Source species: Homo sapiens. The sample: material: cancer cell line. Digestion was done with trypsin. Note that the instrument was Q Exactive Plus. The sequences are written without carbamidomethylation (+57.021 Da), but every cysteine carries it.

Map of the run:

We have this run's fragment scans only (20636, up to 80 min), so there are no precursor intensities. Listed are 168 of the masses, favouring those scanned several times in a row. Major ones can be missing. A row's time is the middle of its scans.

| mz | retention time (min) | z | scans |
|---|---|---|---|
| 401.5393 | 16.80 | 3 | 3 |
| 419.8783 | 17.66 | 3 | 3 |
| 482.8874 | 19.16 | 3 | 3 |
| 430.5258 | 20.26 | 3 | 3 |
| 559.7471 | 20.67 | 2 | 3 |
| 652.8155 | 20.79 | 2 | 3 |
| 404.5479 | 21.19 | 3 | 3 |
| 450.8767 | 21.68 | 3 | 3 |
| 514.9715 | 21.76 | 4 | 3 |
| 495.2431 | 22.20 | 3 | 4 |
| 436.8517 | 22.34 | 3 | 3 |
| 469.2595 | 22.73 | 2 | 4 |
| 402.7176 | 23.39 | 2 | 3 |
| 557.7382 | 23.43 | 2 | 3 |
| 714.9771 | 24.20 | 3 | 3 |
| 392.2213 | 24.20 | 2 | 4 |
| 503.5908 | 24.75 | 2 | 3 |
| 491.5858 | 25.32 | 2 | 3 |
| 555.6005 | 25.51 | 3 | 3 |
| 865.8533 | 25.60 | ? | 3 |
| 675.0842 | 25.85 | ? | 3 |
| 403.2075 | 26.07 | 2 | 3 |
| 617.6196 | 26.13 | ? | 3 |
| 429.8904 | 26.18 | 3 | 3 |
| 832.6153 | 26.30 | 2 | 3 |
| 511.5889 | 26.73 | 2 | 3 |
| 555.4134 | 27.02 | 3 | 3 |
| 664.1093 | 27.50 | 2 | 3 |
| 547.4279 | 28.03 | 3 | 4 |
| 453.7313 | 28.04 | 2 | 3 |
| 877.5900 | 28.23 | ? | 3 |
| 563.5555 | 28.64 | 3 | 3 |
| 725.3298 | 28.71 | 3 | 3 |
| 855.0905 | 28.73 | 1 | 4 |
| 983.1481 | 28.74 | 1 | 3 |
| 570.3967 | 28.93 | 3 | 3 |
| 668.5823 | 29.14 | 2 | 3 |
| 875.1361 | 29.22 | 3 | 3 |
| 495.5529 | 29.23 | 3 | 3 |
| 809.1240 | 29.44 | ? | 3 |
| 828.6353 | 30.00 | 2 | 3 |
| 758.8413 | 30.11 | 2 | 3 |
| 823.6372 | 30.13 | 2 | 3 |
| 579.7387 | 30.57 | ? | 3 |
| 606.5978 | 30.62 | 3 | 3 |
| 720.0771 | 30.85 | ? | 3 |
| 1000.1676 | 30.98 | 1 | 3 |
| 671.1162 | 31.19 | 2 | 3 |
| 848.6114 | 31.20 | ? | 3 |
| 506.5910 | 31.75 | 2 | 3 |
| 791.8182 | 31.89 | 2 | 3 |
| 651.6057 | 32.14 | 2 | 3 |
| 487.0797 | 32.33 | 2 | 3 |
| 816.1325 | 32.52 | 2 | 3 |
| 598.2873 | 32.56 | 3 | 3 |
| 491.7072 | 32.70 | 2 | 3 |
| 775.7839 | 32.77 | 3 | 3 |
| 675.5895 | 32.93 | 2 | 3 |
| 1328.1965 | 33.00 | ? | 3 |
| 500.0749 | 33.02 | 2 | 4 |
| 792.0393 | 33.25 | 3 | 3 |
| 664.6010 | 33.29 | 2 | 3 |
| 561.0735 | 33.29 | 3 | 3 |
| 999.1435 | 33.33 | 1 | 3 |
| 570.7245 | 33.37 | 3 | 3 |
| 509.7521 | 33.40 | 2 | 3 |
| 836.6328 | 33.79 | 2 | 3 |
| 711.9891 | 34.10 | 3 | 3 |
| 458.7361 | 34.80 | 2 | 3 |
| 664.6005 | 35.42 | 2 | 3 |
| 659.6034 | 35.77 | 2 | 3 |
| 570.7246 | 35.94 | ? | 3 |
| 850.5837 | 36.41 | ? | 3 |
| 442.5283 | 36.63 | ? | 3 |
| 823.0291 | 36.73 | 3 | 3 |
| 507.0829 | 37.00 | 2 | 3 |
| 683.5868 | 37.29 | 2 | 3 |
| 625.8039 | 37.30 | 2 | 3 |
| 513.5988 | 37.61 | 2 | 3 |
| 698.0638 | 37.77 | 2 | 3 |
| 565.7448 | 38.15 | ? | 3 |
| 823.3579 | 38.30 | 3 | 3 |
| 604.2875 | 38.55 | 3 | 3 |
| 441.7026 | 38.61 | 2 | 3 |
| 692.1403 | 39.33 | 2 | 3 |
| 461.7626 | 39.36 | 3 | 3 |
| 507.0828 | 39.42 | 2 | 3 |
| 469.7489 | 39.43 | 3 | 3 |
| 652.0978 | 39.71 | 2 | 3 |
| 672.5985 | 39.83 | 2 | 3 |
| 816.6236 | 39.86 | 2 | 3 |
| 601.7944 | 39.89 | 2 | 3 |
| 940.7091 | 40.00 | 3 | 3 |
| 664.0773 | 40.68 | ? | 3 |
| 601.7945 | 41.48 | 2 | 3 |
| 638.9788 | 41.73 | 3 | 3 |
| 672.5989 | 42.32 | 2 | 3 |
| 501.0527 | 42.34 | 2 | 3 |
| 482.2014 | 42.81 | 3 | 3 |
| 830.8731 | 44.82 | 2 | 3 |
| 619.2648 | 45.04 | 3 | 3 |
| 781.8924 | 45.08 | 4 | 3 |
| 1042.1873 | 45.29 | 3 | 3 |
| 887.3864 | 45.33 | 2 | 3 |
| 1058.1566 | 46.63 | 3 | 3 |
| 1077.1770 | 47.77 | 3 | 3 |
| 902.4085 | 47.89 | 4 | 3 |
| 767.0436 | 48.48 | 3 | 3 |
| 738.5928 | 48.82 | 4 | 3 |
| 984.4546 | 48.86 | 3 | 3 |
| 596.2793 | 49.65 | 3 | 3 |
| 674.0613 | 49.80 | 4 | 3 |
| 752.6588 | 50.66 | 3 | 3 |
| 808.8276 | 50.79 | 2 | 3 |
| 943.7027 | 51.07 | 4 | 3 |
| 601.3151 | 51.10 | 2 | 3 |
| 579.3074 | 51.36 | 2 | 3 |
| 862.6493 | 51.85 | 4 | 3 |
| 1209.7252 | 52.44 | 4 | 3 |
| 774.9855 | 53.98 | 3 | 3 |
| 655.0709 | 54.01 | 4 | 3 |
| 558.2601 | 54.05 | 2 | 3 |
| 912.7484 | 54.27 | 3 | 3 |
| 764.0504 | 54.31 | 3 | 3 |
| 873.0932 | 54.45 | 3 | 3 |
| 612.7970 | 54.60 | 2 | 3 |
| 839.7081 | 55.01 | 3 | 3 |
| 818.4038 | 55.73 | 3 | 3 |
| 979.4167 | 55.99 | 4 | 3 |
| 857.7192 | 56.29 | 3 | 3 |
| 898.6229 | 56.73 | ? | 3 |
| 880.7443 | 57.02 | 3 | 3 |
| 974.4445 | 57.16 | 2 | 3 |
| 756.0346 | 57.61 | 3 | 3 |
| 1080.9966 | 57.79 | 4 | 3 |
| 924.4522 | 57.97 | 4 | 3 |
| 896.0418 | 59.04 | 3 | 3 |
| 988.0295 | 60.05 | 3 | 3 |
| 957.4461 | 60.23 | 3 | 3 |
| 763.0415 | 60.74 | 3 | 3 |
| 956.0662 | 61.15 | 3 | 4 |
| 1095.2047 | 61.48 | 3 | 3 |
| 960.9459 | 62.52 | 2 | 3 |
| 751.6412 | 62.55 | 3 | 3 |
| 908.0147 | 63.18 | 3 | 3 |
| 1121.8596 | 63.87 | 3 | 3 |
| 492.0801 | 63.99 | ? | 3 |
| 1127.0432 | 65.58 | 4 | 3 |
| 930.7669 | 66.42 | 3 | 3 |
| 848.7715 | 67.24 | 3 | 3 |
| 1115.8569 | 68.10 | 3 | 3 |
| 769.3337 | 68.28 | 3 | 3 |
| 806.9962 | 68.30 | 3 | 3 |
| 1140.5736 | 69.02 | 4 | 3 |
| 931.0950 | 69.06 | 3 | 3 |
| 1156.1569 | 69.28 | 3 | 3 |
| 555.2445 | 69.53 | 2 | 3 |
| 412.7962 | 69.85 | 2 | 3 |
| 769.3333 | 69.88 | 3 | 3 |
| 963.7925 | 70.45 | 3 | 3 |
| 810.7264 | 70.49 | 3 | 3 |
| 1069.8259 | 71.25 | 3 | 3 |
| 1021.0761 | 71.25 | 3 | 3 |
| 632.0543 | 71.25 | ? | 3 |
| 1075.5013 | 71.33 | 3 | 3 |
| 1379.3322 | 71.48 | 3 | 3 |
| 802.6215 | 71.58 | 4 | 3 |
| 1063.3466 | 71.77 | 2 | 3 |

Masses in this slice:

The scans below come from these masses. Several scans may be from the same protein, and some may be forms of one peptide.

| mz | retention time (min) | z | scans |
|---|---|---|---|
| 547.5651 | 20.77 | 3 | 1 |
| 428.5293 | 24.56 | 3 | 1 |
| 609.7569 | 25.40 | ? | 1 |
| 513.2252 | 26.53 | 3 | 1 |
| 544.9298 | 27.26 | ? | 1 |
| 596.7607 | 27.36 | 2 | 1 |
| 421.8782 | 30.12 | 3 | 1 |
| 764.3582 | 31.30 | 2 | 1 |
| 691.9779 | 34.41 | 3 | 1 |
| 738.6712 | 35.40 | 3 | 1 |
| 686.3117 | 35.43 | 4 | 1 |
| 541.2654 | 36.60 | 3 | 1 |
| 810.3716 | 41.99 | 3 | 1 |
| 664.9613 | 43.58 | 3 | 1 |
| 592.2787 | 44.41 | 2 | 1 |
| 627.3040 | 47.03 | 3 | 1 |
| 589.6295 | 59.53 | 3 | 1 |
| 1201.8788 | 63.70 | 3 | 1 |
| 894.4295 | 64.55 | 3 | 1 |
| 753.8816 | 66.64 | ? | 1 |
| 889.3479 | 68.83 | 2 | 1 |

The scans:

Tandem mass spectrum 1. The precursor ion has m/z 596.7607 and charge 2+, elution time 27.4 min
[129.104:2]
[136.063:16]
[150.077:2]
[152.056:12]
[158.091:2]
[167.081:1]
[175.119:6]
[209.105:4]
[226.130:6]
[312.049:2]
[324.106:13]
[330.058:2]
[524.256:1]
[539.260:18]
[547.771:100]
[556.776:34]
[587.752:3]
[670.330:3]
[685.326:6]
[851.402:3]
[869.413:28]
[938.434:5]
Peptide: RS[Phospho]PSPYYSR
P(correct): 0.99
Fragment ions: 175.12 (y1), 685.33 (y5), 869.41 (y7), 324.11 (b2), 158.09 (y1-NH3), 851.40 (y7-H2O), 938.43 (y8-H3PO4), 226.13 (b2-H3PO4), 670.33 (b6-H3PO4), 547.77 (p-H3PO4^2+), 587.75 (p-H2O^2+)

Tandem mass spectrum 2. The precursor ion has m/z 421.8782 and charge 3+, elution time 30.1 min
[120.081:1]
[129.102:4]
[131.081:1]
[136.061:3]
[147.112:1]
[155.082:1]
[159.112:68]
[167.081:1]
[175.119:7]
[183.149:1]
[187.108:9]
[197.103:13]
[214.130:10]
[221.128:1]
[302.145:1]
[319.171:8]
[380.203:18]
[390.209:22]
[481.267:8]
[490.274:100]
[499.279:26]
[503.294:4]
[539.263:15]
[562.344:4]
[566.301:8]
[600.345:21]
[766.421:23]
Peptide: SVGRPS[Phospho]PLASGR
P(correct): 0.99
Fragment ions: 175.12 (y1), 319.17 (y3), 390.21 (y4), 503.29 (y5), 600.35 (y6), 539.26 (y10^2+), 187.11 (b2), 214.13 (y2-H2O), 302.15 (y3-NH3), 766.42 (y8-H3PO4), 490.27 (y10-H3PO4^2+), 566.30 (b6-H3PO4), 159.11 (a2)

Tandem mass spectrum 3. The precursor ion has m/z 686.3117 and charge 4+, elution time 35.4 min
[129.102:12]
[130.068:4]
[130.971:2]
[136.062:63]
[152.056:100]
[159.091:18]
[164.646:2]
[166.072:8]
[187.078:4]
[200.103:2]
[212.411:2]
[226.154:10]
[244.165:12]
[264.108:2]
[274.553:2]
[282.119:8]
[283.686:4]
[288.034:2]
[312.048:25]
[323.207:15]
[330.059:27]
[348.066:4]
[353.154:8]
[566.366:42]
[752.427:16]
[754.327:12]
Peptide: SGHAWSGAANQEDKS[Phospho]PTWGEPPKPK
P(correct): 0.80
Next best: SGHAWSGAANQEDKSPT[Phospho]WGEPPKPK (0.05)
Fragment ions for the leading candidate: 244.17 (y2), 566.37 (y5), 283.69 (y5^2+), 752.43 (y7), 282.12 (b3), 353.15 (b4), 754.33 (b8), 129.10 (y1-H2O), 226.15 (y2-H2O), 264.11 (b3-H2O), 200.10 (internal-GAA), 323.21 (internal-PPK), 159.09 (Imm-W)

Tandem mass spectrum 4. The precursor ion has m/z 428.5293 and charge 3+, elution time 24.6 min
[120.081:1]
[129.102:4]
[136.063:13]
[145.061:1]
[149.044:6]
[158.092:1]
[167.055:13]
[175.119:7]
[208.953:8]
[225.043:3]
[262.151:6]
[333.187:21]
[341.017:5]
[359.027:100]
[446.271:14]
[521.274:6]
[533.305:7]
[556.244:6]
Peptide: GSGRES[Phospho]PSLASR
P(correct): 0.95
Fragment ions: 175.12 (y1), 262.15 (y2), 333.19 (y3), 446.27 (y4), 533.31 (y5), 145.06 (b2), 158.09 (y1-NH3), 521.27 (y10-H3PO4^2+), 556.24 (b6-H3PO4)

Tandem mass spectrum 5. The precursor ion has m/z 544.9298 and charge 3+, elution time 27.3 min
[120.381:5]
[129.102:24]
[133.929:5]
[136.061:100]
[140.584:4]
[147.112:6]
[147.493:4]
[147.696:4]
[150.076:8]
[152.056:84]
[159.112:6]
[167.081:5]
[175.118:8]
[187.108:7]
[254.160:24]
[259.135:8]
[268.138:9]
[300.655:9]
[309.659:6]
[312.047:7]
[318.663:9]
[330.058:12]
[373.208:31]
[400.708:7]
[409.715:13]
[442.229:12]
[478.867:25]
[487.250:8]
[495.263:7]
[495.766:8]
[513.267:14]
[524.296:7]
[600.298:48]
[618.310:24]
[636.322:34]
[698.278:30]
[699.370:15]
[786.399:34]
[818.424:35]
Peptide: RPHGSTLSVSAS[Phospho]PEK
P(correct): 0.98
Fragment ions: 147.11 (y1), 373.21 (y3), 187.11 (y3^2+), 698.28 (y6), 254.16 (b2), 268.14 (b5^2+), 636.32 (b6), 318.66 (b6^2+), 129.10 (y1-H2O), 442.23 (y4-H3PO4), 513.27 (y5-H3PO4), 600.30 (y6-H3PO4), 300.66 (y6-H3PO4^2+), 699.37 (y7-H3PO4), 786.40 (y8-H3PO4), 259.14 (b5-H2O^2+), 618.31 (b6-H2O), 309.66 (b6-H2O^2+), 818.42 (b8-H2O), 409.72 (b8-H2O^2+)

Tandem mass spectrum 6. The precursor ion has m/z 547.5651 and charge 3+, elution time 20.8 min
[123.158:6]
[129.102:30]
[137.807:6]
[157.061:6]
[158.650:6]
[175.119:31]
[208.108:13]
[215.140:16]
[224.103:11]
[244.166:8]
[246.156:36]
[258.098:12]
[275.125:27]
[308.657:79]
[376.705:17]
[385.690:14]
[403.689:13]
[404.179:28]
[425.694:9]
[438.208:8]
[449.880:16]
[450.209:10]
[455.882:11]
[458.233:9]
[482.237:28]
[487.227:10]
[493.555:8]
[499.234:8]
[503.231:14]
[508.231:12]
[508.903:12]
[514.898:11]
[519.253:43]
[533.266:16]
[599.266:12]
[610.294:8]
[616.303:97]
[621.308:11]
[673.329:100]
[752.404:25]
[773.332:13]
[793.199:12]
Peptide: HHLDNSS[Phospho]PGPGSEAR
P(correct): 0.60
Next best: HHLDNS[Phospho]SPGPGSEAR (0.40)
Fragment ions for the leading candidate: 175.12 (y1), 246.16 (y2), 519.25 (y5), 616.30 (y6), 308.66 (y6^2+), 673.33 (y7), 385.69 (y8^2+), 275.13 (b2), 503.23 (b4), 599.27 (b5-H2O), 773.33 (b7-H3PO4), 514.90 (p-H3PO4^3+)

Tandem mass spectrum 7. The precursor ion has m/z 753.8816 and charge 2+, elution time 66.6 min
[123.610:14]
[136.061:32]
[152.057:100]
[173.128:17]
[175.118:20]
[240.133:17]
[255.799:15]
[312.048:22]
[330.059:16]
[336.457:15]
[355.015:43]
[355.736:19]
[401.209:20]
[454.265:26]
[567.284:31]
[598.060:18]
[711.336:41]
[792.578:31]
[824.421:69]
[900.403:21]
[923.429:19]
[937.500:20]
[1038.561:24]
Peptide: DLKPDNILIT[Phospho]ER
P(correct): 0.90
Fragment ions: 175.12 (y1), 711.34 (y5), 824.42 (y6), 454.27 (b4)

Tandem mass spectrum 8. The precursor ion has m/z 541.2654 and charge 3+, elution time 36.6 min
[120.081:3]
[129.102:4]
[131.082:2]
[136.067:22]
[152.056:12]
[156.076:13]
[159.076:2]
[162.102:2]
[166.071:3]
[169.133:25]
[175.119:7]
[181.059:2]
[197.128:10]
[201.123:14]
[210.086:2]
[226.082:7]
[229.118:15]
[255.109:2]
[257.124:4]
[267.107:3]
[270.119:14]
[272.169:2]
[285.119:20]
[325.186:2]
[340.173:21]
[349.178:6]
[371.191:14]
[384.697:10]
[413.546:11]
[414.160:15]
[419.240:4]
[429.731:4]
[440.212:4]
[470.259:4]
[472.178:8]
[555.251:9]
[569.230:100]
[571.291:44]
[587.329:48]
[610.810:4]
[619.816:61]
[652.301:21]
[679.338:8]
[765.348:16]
Peptide: VQ[Deamidated]AAVGTSAAPVPSDNH
P(correct): 0.98
Fragment ions: 156.08 (y1), 270.12 (y2), 472.18 (y4), 569.23 (y5), 285.12 (y5^2+), 765.35 (y7), 229.12 (b2), 371.19 (b4), 470.26 (b5), 201.12 (a2), 414.16 (internal-PSDN)

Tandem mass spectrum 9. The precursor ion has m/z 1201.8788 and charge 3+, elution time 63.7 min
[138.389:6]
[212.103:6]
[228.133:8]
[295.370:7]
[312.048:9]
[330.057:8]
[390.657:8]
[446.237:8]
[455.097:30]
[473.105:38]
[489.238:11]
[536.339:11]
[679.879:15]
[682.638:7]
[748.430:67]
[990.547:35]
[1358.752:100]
Peptide: LNNSS[Phospho]PNSSGGVKEDCTASMEPSAIELPDYLIK
P(correct): 0.25
Next best: LNNSSPNSSGGVKEDCTAS[Phospho]MEPSAIELPDYLIK (0.05); LNNS[Phospho]SPNSSGGVKEDCTASMEPSAIELPDYLIK (0.05); LNNSSPNS[Phospho]SGGVKEDCTASMEPSAIELPDYLIK (0.05)
Fragment ions for the leading candidate: 536.34 (y4), 990.55 (y8), 1358.75 (y12), 679.88 (y12^2+), 228.13 (b2), 212.10 (internal-PN)

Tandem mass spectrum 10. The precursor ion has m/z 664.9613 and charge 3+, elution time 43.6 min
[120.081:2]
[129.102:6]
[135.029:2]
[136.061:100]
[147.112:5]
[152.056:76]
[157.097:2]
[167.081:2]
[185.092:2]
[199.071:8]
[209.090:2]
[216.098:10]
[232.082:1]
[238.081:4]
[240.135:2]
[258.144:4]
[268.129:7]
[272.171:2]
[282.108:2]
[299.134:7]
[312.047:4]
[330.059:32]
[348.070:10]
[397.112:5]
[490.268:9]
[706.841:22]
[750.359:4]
Peptide: SQT[Phospho]PSPSTLNIDHMEQK
P(correct): 0.85
Fragment ions: 147.11 (y1), 268.13 (y4^2+), 706.84 (y12^2+), 750.36 (y13^2+), 216.10 (b2), 397.11 (b3), 129.10 (y1-H2O), 258.14 (y2-NH3), 199.07 (b2-NH3), 299.13 (b3-H3PO4)

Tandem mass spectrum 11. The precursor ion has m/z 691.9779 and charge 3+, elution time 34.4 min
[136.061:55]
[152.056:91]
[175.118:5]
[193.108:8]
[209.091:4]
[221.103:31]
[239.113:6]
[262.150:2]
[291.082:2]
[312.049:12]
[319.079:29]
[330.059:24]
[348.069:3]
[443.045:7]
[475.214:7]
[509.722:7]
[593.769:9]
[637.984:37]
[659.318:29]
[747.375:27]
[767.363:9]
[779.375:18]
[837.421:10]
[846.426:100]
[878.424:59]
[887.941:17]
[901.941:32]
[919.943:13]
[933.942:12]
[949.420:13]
Peptide: HT[Phospho]PTPGIYM[Oxidation]GRPTYGSSR
P(correct): 0.85
Fragment ions: 175.12 (y1), 262.15 (y2), 767.36 (y7), 779.38 (y14^2+), 878.42 (y16^2+), 319.08 (b2), 747.38 (y14-CH4SO^2+), 846.43 (y16-CH4SO^2+), 919.94 (y17-H3PO4^2+), 221.10 (b2-H3PO4), 291.08 (a2), 659.32 (p-H3PO4^3+)

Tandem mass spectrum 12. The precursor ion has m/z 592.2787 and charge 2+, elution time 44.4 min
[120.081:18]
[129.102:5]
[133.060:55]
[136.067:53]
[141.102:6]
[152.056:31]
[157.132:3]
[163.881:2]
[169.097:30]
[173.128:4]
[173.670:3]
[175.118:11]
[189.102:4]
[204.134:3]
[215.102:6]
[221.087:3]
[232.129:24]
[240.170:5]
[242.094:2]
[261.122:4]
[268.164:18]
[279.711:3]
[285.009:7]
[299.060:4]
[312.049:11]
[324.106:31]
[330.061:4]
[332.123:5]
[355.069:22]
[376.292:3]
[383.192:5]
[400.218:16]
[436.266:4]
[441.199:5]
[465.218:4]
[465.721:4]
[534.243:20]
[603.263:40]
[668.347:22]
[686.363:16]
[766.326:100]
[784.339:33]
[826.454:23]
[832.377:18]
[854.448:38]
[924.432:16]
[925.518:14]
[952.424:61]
Peptide: RS[Phospho]PLSYPAVN
P(correct): 0.99
Fragment ions: 133.06 (y1), 232.13 (y2), 400.22 (y4), 324.11 (b2), 534.24 (b4), 784.34 (b6), 441.20 (b7^2+), 952.42 (b8), 215.10 (y2-NH3), 383.19 (y4-NH3), 436.27 (b4-H3PO4), 603.26 (b5-H2O), 686.36 (b6-H3PO4), 766.33 (b6-H2O), 854.45 (b8-H3PO4), 924.43 (a8), 141.10 (internal-PA-CO), 169.10 (internal-PA), 261.12 (internal-YP), 268.16 (internal-PAV)

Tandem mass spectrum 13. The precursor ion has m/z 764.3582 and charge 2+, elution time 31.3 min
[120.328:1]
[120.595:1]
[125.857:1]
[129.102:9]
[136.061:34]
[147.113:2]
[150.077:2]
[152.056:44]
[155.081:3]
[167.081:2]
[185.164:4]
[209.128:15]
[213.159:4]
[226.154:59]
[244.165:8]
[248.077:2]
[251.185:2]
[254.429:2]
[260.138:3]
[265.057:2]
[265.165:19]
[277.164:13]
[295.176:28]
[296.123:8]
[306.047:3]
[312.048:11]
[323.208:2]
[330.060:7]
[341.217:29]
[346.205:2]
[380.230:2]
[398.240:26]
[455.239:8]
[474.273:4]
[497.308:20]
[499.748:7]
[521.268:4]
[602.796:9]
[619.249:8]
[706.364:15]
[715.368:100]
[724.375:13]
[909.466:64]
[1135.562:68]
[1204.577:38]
Peptide: KPS[Phospho]PEPEGEVGPPK
P(correct): 0.75
Next best: PKS[Phospho]PEPEGEVGPPK (0.25)
Fragment ions for the leading candidate: 147.11 (y1), 244.17 (y2), 341.22 (y3), 398.24 (y4), 497.31 (y5), 909.47 (y9), 455.24 (y9^2+), 1135.56 (y11), 226.15 (b2), 619.25 (b5), 129.10 (y1-H2O), 323.21 (y3-H2O), 380.23 (y4-H2O), 1204.58 (y12-H3PO4), 602.80 (y12-H3PO4^2+), 209.13 (b2-NH3), 295.18 (b3-H3PO4), 521.27 (b5-H3PO4), 715.37 (p-H3PO4^2+), 155.08 (internal-GP), 265.06 (internal-PS[Phospho])

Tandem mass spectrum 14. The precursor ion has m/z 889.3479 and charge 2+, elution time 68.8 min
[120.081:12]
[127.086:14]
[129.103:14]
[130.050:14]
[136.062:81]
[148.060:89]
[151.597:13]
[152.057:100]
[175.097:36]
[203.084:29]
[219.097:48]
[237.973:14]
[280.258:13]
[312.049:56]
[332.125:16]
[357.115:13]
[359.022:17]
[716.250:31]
Peptide: AMESLVS[Phospho]VMTDEEGAE
P(correct): 0.60
Next best: AMESLVSVMT[Phospho]DEEGAE (0.20); AMES[Phospho]LVSVMTDEEGAE (0.10)
Fragment ions for the leading candidate: 148.06 (y1), 219.10 (y2), 203.08 (b2), 332.13 (b3), 130.05 (y1-H2O)

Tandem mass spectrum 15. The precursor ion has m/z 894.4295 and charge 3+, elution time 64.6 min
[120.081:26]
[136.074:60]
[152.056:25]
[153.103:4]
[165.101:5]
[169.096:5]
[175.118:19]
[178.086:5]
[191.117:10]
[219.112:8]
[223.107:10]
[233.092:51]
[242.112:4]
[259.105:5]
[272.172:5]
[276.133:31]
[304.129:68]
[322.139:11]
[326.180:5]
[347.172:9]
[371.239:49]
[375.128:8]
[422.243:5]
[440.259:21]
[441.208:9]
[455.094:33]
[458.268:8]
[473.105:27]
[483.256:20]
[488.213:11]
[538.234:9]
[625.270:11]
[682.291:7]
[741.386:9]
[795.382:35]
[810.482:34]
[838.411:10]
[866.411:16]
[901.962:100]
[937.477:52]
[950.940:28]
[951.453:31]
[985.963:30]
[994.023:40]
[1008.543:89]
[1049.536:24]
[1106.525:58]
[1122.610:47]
Peptide: YSAFQLAPFQDHGLPAVSVDS[Phospho]PVR
P(correct): 0.70
Next best: YSAFQLAPFQDHGLPAVS[Phospho]VDSPVR (0.20)
Fragment ions for the leading candidate: 175.12 (y1), 371.24 (y3), 538.23 (y4), 1106.53 (y10), 950.94 (y17^2+), 322.14 (b3), 440.26 (y4-H3PO4), 741.39 (y7-H3PO4), 1008.54 (y10-H3PO4), 901.96 (y17-H3PO4^2+), 937.48 (y18-H3PO4^2+), 994.02 (y19-H3PO4^2+), 233.09 (b2-H2O), 304.13 (b3-H2O), 223.11 (a2), 169.10 (internal-AP), 191.12 (internal-AF-CO), 219.11 (internal-AF), 276.13 (internal-FQ), 347.17 (internal-AFQ), 488.21 (internal-PFQD), 625.27 (internal-PFQDH), 682.29 (internal-PFQDHG), 120.08 (Imm-F), 136.07 (Imm-Y)

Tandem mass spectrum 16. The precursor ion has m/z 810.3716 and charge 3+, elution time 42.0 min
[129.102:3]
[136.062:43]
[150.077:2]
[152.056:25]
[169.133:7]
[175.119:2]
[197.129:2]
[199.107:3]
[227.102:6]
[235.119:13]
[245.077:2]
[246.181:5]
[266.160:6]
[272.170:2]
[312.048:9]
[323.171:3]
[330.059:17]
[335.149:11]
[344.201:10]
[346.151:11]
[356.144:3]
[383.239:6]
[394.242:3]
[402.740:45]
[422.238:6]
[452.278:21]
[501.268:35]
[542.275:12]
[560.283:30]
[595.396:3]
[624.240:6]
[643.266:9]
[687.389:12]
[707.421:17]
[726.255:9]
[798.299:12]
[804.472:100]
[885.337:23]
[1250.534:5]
Peptide: HPEPVPEEGS[Phospho]EDELPPQVHKV
P(correct): 0.90
Fragment ions: 246.18 (y2), 383.24 (y3), 707.42 (y6), 804.47 (y7), 402.74 (y7^2+), 235.12 (b2), 560.28 (b5), 346.15 (b3-H2O), 542.28 (b5-H2O), 643.27 (b12-H3PO4^2+), 169.13 (internal-PV-CO), 197.13 (internal-PV), 199.11 (internal-PE-CO), 227.10 (internal-PE), 245.08 (internal-ED), 266.16 (internal-HK), 323.17 (internal-PPQ), 356.14 (internal-PEE), 422.24 (internal-PPQV), 687.39 (internal-PPQVHK)

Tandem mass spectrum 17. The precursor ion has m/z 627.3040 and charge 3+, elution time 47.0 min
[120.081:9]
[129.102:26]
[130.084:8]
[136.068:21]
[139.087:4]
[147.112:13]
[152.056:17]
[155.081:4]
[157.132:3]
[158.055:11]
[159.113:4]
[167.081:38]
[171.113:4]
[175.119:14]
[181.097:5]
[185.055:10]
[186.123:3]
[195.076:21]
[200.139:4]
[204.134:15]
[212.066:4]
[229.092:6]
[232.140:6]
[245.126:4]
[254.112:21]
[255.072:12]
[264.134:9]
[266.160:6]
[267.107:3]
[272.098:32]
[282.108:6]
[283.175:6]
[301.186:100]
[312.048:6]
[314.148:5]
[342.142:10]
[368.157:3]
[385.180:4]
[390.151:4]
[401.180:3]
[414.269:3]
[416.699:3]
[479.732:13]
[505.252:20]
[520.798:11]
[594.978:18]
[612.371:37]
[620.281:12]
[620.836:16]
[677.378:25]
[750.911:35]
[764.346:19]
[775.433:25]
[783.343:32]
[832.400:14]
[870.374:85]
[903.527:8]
Peptide: DS[Phospho]PFLAEHKYPTLPGK
P(correct): 0.99
Fragment ions: 147.11 (y1), 204.13 (y2), 301.19 (y3), 414.27 (y4), 612.37 (y6), 775.43 (y7), 903.53 (y8), 520.80 (y9^2+), 620.84 (y11^2+), 677.38 (y12^2+), 750.91 (y13^2+), 129.10 (y1-H2O), 130.08 (y1-NH3), 186.12 (y2-H2O), 283.18 (y3-H2O), 185.06 (b2-H3PO4), 282.11 (b3-H3PO4), 120.08 (Imm-F)

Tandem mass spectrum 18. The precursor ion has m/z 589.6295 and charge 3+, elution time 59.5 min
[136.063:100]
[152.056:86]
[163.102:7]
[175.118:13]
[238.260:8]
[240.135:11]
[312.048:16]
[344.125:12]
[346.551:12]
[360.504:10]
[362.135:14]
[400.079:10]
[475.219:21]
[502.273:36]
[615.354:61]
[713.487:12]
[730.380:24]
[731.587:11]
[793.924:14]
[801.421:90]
Peptide: MTELYQSLADLNNVR
P(correct): 0.99
Fragment ions: 175.12 (y1), 502.27 (y4), 615.35 (y5), 730.38 (y6), 801.42 (y7), 362.14 (b3), 475.22 (b4), 344.13 (b3-H2O)

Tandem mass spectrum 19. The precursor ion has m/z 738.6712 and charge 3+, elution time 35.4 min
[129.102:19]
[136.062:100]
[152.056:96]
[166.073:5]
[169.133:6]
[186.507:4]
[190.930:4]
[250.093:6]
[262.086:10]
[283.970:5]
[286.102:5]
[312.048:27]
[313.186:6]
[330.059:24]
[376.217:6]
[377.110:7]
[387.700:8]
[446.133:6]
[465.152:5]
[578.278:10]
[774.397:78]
Peptide: TCDSITPSKSS[Phospho]PVPVSDTQK
P(correct): 0.40
Next best: TCDSIT[Phospho]PSKSSPVPVSDTQK (0.20); TCDSITPSKS[Phospho]SPVPVSDTQK (0.10); TCDS[Phospho]ITPSKSSPVPVSDTQK (0.10)
Fragment ions for the leading candidate: 376.22 (y3), 578.28 (y5), 774.40 (y7), 387.70 (y7^2+), 262.09 (b2), 377.11 (b3), 129.10 (y1-H2O), 446.13 (b4-H2O), 313.19 (internal-PSK)

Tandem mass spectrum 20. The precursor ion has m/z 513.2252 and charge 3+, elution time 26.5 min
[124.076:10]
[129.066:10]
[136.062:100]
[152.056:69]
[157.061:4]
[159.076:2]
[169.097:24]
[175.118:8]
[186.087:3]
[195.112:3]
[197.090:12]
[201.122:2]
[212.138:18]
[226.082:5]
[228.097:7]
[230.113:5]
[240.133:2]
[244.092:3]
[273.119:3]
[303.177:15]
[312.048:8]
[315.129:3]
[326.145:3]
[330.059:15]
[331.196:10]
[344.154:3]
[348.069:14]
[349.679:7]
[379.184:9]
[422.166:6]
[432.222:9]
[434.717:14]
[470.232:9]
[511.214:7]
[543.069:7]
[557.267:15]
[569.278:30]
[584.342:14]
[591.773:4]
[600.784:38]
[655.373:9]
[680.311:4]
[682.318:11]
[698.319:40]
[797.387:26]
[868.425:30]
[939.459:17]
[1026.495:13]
Peptide: AS[Phospho]VSSSAAVEHEQR
P(correct): 0.75
Next best: ASVS[Phospho]SSAAVEHEQR (0.20)
Fragment ions for the leading candidate: 175.12 (y1), 303.18 (y2), 432.22 (y3), 569.28 (y4), 698.32 (y5), 797.39 (y6), 868.43 (y7), 434.72 (y7^2+), 939.46 (y8), 470.23 (y8^2+), 1026.50 (y9), 557.27 (y10^2+), 600.78 (y11^2+), 680.31 (y5-H2O), 591.77 (y11-H2O^2+), 240.13 (b3-H3PO4), 159.08 (internal-SA), 230.11 (internal-SAA)

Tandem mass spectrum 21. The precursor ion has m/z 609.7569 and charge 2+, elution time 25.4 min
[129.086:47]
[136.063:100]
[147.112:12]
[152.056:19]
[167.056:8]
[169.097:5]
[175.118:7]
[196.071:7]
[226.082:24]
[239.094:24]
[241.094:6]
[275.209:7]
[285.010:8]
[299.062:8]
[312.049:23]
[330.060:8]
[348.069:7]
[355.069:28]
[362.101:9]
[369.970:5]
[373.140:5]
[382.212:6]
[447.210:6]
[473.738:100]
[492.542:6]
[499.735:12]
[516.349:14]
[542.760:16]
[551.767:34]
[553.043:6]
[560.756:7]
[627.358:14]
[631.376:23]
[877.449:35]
Peptide: SSS[Phospho]DMDLQKK
P(correct): 0.75
Next best: S[Phospho]SSDMDLQKK (0.20)
Fragment ions for the leading candidate: 147.11 (y1), 275.21 (y2), 516.35 (y4), 631.38 (y5), 877.45 (y7), 473.74 (y8-H3PO4^2+), 362.10 (internal-DMD)

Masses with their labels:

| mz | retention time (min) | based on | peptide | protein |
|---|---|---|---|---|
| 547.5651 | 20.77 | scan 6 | HHLDNSS[Phospho]PGPGSEAR (site uncertain) | ATXN2L |
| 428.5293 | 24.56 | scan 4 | GSGRES[Phospho]PSLASR | ATXN2L |
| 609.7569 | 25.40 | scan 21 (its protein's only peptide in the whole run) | SSS[Phospho]DMDLQKK (site uncertain) | SH3D19 (rests on one peptide) |
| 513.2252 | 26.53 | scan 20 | AS[Phospho]VSSSAAVEHEQR (site uncertain) | IRF2BP2 |
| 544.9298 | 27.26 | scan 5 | RPHGSTLSVSAS[Phospho]PEK | USP6NL |
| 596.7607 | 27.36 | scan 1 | RS[Phospho]PSPYYSR | TRA2B (or a close relative) |
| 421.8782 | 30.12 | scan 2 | SVGRPS[Phospho]PLASGR | USP6NL |
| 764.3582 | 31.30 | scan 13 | KPS[Phospho]PEPEGEVGPPK (uncertain) | IRF2BP2, if the peptide is right |
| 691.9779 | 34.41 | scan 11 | HT[Phospho]PTPGIYM[Oxidation]GRPTYGSSR | TRA2B |
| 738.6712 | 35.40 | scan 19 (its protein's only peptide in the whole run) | TCDSITPSKSS[Phospho]PVPVSDTQK (only a guess) | NOL8, if the peptide is right (rests on one peptide) |
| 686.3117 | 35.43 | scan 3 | SGHAWSGAANQEDKS[Phospho]PTWGEPPKPK (site uncertain) | TNRC6C |
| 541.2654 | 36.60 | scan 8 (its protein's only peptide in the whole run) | VQ[Deamidated]AAVGTSAAPVPSDNH | APOE (rests on one peptide) |
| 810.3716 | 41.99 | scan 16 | HPEPVPEEGS[Phospho]EDELPPQVHKV | ATG9A |
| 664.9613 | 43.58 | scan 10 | SQT[Phospho]PSPSTLNIDHMEQK | RALGAPA1 |
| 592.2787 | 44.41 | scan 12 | RS[Phospho]PLSYPAVN | DOCK4 |
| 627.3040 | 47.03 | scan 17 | DS[Phospho]PFLAEHKYPTLPGK | PPFIBP2 |
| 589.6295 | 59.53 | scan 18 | MTELYQSLADLNNVR | DMD (or a close relative) |
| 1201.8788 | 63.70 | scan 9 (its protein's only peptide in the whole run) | LNNSS[Phospho]PNSSGGVKEDCTASMEPSAIELPDYLIK (only a guess) | ELL2, if the peptide is right (rests on one peptide) |
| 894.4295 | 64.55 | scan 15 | YSAFQLAPFQDHGLPAVSVDS[Phospho]PVR (site uncertain) | USP6NL |
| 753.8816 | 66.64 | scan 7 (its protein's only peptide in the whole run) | DLKPDNILIT[Phospho]ER | STK35 (rests on one peptide) |
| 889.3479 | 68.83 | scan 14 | AMESLVS[Phospho]VMTDEEGAE (site uncertain) | DMD (or a close relative) |

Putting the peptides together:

- Scans 1 and 11: 2 peptides of Transformer-2 protein homolog beta (TRA2B, P62995). These scans cover residues 200-217 and 263-271 of its 288 residues. 1 of the peptides could also come from a close relative.
- Scans 2, 5 and 15: 3 peptides of USP6 N-terminal-like protein (USP6NL, Q92738). These scans cover residues 391-402, 669-683 and 764-787 of its 828 residues.
- Scans 4 and 6: 2 peptides of Ataxin-2-like protein (ATXN2L, Q8WWM7). These scans cover residues 334-345 and 385-399 of its 1075 residues.
- Scans 14 and 18: 2 peptides of Isoform 9 of Dystrophin (DMD, P11532-15). These scans cover residues 628-642 and 1215-1230 of its 1230 residues. Each could also come from a close relative.